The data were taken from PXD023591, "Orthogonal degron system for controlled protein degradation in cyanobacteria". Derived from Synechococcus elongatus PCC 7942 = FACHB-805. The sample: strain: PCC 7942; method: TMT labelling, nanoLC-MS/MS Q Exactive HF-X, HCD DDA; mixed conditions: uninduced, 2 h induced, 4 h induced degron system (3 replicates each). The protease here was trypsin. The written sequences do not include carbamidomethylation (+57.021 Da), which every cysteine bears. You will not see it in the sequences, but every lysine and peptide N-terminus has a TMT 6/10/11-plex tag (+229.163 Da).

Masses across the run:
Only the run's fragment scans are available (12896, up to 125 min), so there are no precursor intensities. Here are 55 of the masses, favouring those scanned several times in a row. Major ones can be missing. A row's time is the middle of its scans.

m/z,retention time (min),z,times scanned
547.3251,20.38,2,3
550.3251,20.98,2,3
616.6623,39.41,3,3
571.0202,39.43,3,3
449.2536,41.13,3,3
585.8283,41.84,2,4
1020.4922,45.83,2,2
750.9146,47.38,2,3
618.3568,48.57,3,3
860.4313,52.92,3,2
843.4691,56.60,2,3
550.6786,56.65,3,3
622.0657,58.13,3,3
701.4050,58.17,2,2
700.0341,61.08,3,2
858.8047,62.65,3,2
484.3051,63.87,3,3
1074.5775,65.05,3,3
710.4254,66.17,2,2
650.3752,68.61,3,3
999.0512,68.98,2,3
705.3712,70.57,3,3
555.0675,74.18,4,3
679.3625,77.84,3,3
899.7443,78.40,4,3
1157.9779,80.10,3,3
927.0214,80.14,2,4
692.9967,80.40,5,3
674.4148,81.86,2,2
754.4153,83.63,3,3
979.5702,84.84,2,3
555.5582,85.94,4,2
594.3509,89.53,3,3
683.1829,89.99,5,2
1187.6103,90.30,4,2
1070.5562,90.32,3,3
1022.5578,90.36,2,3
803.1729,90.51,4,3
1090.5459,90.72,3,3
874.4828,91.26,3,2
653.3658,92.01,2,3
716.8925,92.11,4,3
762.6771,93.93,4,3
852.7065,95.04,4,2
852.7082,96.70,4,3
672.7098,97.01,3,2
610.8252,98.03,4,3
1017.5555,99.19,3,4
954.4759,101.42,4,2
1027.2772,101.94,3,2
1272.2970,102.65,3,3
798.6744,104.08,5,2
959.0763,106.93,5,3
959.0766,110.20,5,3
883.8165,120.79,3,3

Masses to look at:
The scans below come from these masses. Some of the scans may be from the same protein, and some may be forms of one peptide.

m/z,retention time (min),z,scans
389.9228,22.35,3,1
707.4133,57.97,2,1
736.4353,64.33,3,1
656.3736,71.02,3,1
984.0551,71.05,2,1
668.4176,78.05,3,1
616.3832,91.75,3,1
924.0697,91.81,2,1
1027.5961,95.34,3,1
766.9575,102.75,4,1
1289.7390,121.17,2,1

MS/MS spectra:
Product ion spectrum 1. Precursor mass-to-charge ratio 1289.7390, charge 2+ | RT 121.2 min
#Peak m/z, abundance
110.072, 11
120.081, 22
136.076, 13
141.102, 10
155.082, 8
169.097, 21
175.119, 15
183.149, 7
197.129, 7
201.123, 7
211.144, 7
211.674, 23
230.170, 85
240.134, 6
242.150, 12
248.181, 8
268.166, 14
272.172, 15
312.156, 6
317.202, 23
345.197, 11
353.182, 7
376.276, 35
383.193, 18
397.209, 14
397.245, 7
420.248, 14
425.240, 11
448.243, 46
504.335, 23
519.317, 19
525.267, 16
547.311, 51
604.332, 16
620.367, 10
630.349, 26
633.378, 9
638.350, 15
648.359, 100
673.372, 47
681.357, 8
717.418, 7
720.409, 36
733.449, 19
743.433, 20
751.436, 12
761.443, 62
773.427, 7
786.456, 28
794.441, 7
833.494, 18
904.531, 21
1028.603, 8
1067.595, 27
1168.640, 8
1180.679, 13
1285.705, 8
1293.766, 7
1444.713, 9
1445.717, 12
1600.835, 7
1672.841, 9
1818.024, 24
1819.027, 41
Fragment ions: 376.276 y1; 504.335 y2; 633.378 y3; 720.409 y4; 833.494 y5; 904.531 y6; 1067.595 y7; 1180.679 y8; 1293.766 y9; 1818.024 y14; 317.202 b1; 448.243 b2; 547.311 b3; 648.359 b4; 761.443 b5; 1028.603 b8; 1285.705 b10; 630.349 b4-H2O; 743.433 b5-H2O; 420.248 a2; 519.317 a3; 620.367 a4; 733.449 a5; 155.082 int PG; 183.149 int LP-CO; 201.123 int VT; 211.144 int LP; 242.150 int QL; 268.166 int LPG; 397.209 int PGLE; 525.267 int PGLEQ; 638.350 int PGLEQL; 136.076 imm(Y); 230.170 tag ion; 1819.027 y14 iso1
ID: SMVTLPGLEQLIYAISEQK, 0.99
Protein: Transcription termination/antitermination protein NusA (nusA, Q31LL7)

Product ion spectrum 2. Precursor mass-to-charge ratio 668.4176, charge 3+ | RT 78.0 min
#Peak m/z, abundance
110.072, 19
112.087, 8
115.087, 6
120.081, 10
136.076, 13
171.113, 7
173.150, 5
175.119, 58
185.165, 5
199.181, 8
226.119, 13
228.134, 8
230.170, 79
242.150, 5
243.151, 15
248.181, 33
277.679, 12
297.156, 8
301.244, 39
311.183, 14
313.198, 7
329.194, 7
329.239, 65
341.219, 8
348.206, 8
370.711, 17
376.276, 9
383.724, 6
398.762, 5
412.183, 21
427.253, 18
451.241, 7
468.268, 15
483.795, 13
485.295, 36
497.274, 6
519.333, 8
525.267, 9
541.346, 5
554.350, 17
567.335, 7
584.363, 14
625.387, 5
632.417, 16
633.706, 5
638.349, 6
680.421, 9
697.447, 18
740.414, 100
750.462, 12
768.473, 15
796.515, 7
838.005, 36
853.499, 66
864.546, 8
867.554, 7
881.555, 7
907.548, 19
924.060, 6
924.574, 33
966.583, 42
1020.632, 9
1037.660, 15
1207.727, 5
Fragment ions: 175.119 y1; 485.295 y4; 243.151 y4²⁺; 584.363 y5; 697.447 y6; 796.515 y7; 398.762 y7²⁺; 867.554 y8; 924.574 y9; 1037.660 y10; 519.333 y10²⁺; 632.417 y12²⁺; 838.005 y16²⁺; 329.239 b1; 554.350 b3; 625.387 b4; 740.414 b5; 853.499 b6; 966.583 b7; 1207.727 b10; 468.268 y4-NH3; 567.335 y5-NH3; 680.421 y6-NH3; 907.548 y9-NH3; 1020.632 y10-NH3; 301.244 a1; 171.113 int IG; 226.119 int PQ; 228.134 int GAV; 242.150 int IGA; 297.156 int PQA; 311.183 int PGR; 341.219 int IGAV; 412.183 int PQAD; 525.267 int PQADL; 638.349 int PQADLL; 112.087 imm(R-NH3); 230.170 tag ion
ID: VPQADLLIGAVLVPGRR, 0.99
Protein: Alanine dehydrogenase (Synpcc7942_1760, Q31MC9)

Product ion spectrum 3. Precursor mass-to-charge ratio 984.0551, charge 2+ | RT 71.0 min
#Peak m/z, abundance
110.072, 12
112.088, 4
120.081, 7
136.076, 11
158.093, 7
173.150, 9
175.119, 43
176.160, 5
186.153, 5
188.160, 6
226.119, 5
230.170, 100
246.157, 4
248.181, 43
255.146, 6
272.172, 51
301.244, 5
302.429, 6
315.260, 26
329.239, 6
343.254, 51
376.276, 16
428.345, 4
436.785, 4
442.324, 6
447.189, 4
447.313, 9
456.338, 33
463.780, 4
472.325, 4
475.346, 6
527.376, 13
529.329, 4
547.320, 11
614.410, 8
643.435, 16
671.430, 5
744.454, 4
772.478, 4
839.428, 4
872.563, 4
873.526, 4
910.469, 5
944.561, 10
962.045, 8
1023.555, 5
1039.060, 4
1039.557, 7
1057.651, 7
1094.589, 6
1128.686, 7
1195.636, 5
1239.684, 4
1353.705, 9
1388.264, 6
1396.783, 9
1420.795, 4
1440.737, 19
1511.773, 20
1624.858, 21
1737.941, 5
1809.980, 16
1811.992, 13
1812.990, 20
Fragment ions: 175.119 y1; 246.157 y2; 547.320 y5; 839.428 y7; 910.469 y8; 1023.555 y9; 1094.589 y10; 1195.636 y11; 1353.705 y13; 1440.737 y14; 1511.773 y15; 1624.858 y16; 343.254 b1; 456.338 b2; 527.376 b3; 614.410 b4; 671.430 b5; 772.478 b6; 873.526 b7; 944.561 b8; 1057.651 b9; 1128.686 b10; 1420.795 b12; 158.093 y1-NH3; 315.260 a1; 428.345 a2; 643.435 a5; 112.088 imm(R-NH3); 136.076 imm(Y); 230.170 tag ion
ID: LLASGTTAIAYETVTAR, 0.99
Protein: Alanine dehydrogenase (Synpcc7942_1760, Q31MC9)

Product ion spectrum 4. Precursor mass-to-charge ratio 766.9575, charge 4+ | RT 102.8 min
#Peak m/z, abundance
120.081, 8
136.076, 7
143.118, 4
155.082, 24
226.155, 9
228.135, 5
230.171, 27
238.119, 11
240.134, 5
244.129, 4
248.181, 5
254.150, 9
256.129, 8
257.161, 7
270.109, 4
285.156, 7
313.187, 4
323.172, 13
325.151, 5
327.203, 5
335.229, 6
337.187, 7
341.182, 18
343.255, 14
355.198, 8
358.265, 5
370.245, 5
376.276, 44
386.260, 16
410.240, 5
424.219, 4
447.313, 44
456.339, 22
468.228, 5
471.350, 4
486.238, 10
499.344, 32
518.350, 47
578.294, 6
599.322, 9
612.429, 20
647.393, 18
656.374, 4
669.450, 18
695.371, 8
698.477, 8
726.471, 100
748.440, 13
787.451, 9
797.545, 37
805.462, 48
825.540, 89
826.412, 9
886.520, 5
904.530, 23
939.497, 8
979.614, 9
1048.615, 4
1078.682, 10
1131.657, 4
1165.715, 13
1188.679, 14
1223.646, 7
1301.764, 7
Fragment ions: 376.276 y1; 447.313 y2; 518.350 y3; 647.393 y4; 748.440 y5; 805.462 y6; 904.530 y7; 1131.657 y10; 1188.679 y11; 1301.764 y12; 386.260 b2; 499.344 b3; 612.429 b4; 669.450 b5; 726.471 b6; 825.540 b7; 979.614 b9; 1078.682 b10; 1165.715 b11; 787.451 y6-H2O; 886.520 y7-H2O; 358.265 a2; 471.350 a3; 698.477 a6; 797.545 a7; 155.082 int PG; 228.135 int LGG; 238.119 int PGT-H2O; 244.129 int GVS; 254.150 int GVP; 256.129 int PGT; 285.156 int LGGG; 327.203 int LGGV; 341.182 int PGVS; 355.198 int PGTV; 486.238 int PGTVM; 599.322 int PGTVMI; 230.171 tag ion
ID: GVLLGGVPGVSPGTVMILGGGIVGTEAAK, 0.99
Protein: Alanine dehydrogenase (Synpcc7942_1760, Q31MC9)

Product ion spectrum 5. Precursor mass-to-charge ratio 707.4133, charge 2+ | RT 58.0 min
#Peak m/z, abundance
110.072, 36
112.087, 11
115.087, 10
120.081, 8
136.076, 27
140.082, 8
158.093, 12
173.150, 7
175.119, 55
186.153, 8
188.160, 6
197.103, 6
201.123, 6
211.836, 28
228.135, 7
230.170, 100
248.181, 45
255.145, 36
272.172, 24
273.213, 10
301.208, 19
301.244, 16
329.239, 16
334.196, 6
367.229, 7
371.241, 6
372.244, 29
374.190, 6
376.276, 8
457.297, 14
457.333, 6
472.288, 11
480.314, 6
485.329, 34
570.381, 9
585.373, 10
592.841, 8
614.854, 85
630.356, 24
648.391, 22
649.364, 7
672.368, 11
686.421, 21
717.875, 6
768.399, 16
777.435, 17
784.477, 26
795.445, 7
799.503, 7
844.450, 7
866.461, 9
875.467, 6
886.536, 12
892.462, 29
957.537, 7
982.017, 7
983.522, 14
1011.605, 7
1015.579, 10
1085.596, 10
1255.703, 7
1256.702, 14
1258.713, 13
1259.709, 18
Fragment ions: 175.119 y1; 630.356 y5; 844.450 y7; 957.537 y8; 1085.596 y9; 329.239 b1; 457.297 b2; 570.381 b3; 784.477 b5; 1011.605 b7; 158.093 y1-NH3; 301.244 a1; 112.087 imm(R-NH3); 230.170 tag ion
ID: VQIVDINVER, 0.99
Protein: Alanine dehydrogenase (Synpcc7942_1760, Q31MC9)

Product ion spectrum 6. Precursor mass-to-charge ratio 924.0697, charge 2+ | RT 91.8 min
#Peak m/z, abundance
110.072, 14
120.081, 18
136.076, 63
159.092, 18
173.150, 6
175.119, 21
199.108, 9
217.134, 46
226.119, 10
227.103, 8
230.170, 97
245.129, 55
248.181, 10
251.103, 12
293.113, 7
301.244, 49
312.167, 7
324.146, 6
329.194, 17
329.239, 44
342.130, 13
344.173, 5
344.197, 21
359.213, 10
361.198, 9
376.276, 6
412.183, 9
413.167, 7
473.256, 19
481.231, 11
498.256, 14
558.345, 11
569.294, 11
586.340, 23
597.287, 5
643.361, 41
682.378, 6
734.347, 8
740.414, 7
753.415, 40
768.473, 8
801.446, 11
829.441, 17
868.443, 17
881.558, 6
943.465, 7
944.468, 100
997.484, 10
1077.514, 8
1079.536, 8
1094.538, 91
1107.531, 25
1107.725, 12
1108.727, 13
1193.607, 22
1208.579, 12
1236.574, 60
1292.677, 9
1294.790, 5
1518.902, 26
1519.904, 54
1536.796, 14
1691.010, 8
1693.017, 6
Against scan 2, the neutral mass is about 156.11 Da lighter. The peaks in common include that scan's b1, b5 and y1. Shifted by that mass: that scan's y4 to 329.194 (y3 here), y9 to 768.473 (y8 here), y10 to 881.558 (y9 here).
Fragment ions: 175.119 y1; 329.194 y3; 768.473 y8; 881.558 y9; 1107.725 y11; 1518.902 y15; 329.239 b1; 740.414 b5; 312.167 y3-NH3; 301.244 a1; 230.170 tag ion; 1108.727 y11 iso1
ID: VPQADLLIGAVLVPGR, 0.90
Protein: Alanine dehydrogenase (Synpcc7942_1760, Q31MC9)
Apparently also in the isolation window: ENLGWDYEPFVVPEDALAHWR, charge 3, m/z 924.80; its peaks: 361.198 y2; 473.256 b2; 498.256 y3; 569.294 y4; 586.340 b3; 643.361 b4; 682.378 y5; 753.415 y6; 829.441 b5; 868.443 y7; 944.468 b6; 997.484 y8; 1094.538 y9; 1107.531 b7; 1193.607 y10; 1236.574 b8; 1292.677 y11; 1536.796 y13

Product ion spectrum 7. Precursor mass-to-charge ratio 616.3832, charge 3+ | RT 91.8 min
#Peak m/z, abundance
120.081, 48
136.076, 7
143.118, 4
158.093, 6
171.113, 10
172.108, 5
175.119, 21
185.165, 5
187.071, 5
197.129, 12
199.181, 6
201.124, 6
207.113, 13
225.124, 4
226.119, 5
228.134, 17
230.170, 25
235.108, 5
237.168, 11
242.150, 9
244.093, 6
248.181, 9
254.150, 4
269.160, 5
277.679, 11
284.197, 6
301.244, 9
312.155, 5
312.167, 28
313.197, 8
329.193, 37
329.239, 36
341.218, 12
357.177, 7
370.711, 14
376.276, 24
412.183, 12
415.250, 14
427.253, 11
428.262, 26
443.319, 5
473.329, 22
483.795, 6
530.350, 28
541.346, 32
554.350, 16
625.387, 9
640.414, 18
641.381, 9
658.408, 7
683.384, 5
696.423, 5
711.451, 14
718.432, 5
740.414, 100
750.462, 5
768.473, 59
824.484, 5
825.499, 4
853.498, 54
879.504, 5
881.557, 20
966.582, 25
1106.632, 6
Same neutral mass as scan 6, at another charge and at about the same time. Recurring here: that scan's b1, b5, y1, y3, y8 and y9.
Fragment ions: 175.119 y1; 329.193 y3; 428.262 y4; 541.346 y5; 640.414 y6; 711.451 y7; 768.473 y8; 881.557 y9; 329.239 b1; 554.350 b3; 625.387 b4; 740.414 b5; 853.498 b6; 966.582 b7; 158.093 y1-NH3; 312.167 y3-NH3; 301.244 a1; 825.499 a6; 143.118 int IG-CO; 171.113 int IG; 187.071 int AD; 197.129 int VP; 226.119 int PQ; 228.134 int GAV; 242.150 int IGA; 254.150 int VPG; 284.197 int LIG; 341.218 int IGAV; 412.183 int PQAD; 230.170 tag ion
ID: VPQADLLIGAVLVPGR, 0.99
Protein: Alanine dehydrogenase (Synpcc7942_1760, Q31MC9)

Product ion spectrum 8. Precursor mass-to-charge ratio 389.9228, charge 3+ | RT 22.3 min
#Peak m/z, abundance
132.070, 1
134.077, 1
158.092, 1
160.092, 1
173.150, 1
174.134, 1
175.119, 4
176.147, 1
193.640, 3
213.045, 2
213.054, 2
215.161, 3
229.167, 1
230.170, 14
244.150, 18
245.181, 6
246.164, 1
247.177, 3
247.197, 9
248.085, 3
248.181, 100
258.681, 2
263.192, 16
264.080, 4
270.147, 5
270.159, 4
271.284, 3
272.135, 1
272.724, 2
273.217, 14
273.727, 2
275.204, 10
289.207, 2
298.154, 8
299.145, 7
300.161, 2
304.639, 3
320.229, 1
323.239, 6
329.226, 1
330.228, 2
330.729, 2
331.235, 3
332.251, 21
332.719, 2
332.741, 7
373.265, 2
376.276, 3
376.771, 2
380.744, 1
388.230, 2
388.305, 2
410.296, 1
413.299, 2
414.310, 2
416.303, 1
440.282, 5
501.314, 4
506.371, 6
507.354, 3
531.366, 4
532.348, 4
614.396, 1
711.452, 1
Fragment ions: 175.119 y1; 388.230 y3; 501.314 y4; 614.396 y5; 711.452 y6; 193.640 b1²⁺; 158.092 y1-NH3; 272.135 y2-NH3; 440.282 b2-NH3; 230.170 tag ion
ID: RAPILVNR, 0.90
Protein: Alanine dehydrogenase (Synpcc7942_1760, Q31MC9)

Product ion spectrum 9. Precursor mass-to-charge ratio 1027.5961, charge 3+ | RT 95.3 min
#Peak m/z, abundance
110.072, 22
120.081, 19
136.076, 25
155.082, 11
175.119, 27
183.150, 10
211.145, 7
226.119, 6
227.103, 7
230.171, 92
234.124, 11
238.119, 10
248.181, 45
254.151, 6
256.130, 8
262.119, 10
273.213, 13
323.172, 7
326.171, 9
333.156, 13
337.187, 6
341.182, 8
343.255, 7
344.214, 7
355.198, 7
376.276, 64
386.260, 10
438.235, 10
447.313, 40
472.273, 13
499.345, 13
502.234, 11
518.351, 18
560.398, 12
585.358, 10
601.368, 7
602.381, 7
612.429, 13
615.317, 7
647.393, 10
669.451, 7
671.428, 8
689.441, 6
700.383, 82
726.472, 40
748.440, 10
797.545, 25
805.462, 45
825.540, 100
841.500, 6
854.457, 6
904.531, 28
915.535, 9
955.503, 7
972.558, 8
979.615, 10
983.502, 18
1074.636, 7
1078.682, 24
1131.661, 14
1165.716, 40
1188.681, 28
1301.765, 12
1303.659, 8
Compared with scan 4, this peptide measures about 15.97 Da heavier. The peaks in common include that scan's y3, y4, y5, y6, y7, y10, y11 and y12.
Fragment ions: 376.276 y1; 447.313 y2; 518.351 y3; 647.393 y4; 748.440 y5; 805.462 y6; 904.531 y7; 1074.636 y9; 1131.661 y10; 1188.681 y11; 1301.765 y12; 386.260 b2; 499.345 b3; 612.429 b4; 669.451 b5; 726.472 b6; 825.540 b7; 979.615 b9; 1078.682 b10; 1165.716 b11; 797.545 a7; 155.082 int PG; 238.119 int PGT-H2O; 254.151 int GVP; 256.130 int PGT; 341.182 int PGVS; 355.198 int PGTV; 438.235 int PGVSP; 502.234 int PGTVM[+15.9949]; 615.317 int PGTVM[+15.9949]I; 230.171 tag ion
ID: GVLLGGVPGVSPGTVM[+15.9949]ILGGGIVGTEAAK, 0.98
Protein: Alanine dehydrogenase (Synpcc7942_1760, Q31MC9)

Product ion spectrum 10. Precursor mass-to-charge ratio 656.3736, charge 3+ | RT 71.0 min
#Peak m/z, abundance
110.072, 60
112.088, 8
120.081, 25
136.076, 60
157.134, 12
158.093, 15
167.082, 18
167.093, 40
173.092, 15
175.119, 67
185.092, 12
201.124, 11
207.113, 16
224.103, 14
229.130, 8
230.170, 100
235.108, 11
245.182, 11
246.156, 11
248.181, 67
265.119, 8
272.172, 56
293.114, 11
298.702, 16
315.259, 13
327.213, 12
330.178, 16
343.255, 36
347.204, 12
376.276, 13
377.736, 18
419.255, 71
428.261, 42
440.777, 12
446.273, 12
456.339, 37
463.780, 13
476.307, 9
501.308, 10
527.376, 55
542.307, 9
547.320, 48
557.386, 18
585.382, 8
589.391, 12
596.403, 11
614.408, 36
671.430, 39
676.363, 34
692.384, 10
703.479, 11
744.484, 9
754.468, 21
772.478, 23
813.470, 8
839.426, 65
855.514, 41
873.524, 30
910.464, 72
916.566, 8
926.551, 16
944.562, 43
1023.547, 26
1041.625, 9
The same neutral mass as scan 3, in a different charge state and at about the same time. Shared peaks include that scan's b7, b8, y1, y2, y5, y7, y8 and y9.
Fragment ions: 175.119 y1; 246.156 y2; 347.204 y3; 446.273 y4; 547.320 y5; 676.363 y6; 839.426 y7; 910.464 y8; 1023.547 y9; 343.255 b1; 456.339 b2; 527.376 b3; 614.408 b4; 671.430 b5; 772.478 b6; 873.524 b7; 944.562 b8; 158.093 y1-NH3; 229.130 y2-NH3; 330.178 y3-NH3; 428.261 y4-H2O; 596.403 b4-H2O; 754.468 b6-H2O; 855.514 b7-H2O; 926.551 b8-H2O; 315.259 a1; 744.484 a6; 916.566 a8; 173.092 int TA; 201.124 int TV; 207.113 int AY-CO; 235.108 int AY; 265.119 int YE-CO; 293.114 int YE; 112.088 imm(R-NH3); 136.076 imm(Y); 230.170 tag ion
ID: LLASGTTAIAYETVTAR, 0.99
Protein: Alanine dehydrogenase (Synpcc7942_1760, Q31MC9)

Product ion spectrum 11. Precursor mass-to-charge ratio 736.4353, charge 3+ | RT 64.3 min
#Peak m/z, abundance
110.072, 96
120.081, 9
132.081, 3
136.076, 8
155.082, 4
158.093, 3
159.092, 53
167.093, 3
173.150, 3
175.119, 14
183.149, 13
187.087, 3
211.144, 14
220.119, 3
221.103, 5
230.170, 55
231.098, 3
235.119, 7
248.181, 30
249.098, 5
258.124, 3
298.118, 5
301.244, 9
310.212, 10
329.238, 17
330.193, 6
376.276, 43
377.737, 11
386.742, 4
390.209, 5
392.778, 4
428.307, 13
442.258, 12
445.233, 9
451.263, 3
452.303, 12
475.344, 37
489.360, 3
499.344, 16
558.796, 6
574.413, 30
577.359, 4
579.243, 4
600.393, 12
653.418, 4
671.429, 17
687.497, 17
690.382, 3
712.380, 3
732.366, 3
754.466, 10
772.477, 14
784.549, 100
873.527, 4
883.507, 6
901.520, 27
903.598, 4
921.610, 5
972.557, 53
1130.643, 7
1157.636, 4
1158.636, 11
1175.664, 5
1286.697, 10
Fragment ions: 376.276 y1; 475.344 y2; 574.413 y3; 687.497 y4; 784.549 y5; 392.778 y5²⁺; 921.610 y6; 329.238 b1; 428.307 b2; 499.344 b3; 600.393 b4; 671.429 b5; 772.477 b6; 901.520 b7; 972.557 b8; 1158.636 b9; 1286.697 b10; 712.380 b11²⁺; 653.418 b5-H2O; 754.466 b6-H2O; 883.507 b7-H2O; 301.244 a1; 873.527 a7; 1130.643 a9; 183.149 int PL-CO; 211.144 int PL; 231.098 int TE; 235.119 int HP; 258.124 int AW; 310.212 int PLV; 110.072 imm(H); 159.092 imm(W); 230.170 tag ion
ID: VVATATEAWQHPLVVK, 0.99
Protein: Alanine dehydrogenase (Synpcc7942_1760, Q31MC9)

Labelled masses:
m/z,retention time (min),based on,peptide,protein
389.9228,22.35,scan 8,RAPILVNR,Alanine dehydrogenase (Q31MC9)
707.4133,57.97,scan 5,VQIVDINVER,Alanine dehydrogenase (Q31MC9)
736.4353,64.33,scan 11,VVATATEAWQHPLVVK,Alanine dehydrogenase (Q31MC9)
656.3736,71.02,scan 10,LLASGTTAIAYETVTAR,Alanine dehydrogenase (Q31MC9)
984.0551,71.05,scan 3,LLASGTTAIAYETVTAR,Alanine dehydrogenase (Q31MC9)
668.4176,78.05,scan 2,VPQADLLIGAVLVPGRR,Alanine dehydrogenase (Q31MC9)
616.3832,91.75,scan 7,VPQADLLIGAVLVPGR,Alanine dehydrogenase (Q31MC9)
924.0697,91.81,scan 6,VPQADLLIGAVLVPGR,Alanine dehydrogenase (Q31MC9)
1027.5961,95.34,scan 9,GVLLGGVPGVSPGTVM[+15.9949]ILGGGIVGTEAAK,Alanine dehydrogenase (Q31MC9)
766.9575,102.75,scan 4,GVLLGGVPGVSPGTVMILGGGIVGTEAAK,Alanine dehydrogenase (Q31MC9)
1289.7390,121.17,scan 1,SMVTLPGLEQLIYAISEQK,nusA

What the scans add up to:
- Scans 2, 3, 4, 5, 6, 7, 8, 9, 10 and 11: 7 peptides of Alanine dehydrogenase (Synpcc7942_1760, Q31MC9). These scans cover residues 57-72, 106-122, 156-184, 193-202 and 228-251 of its 363 residues.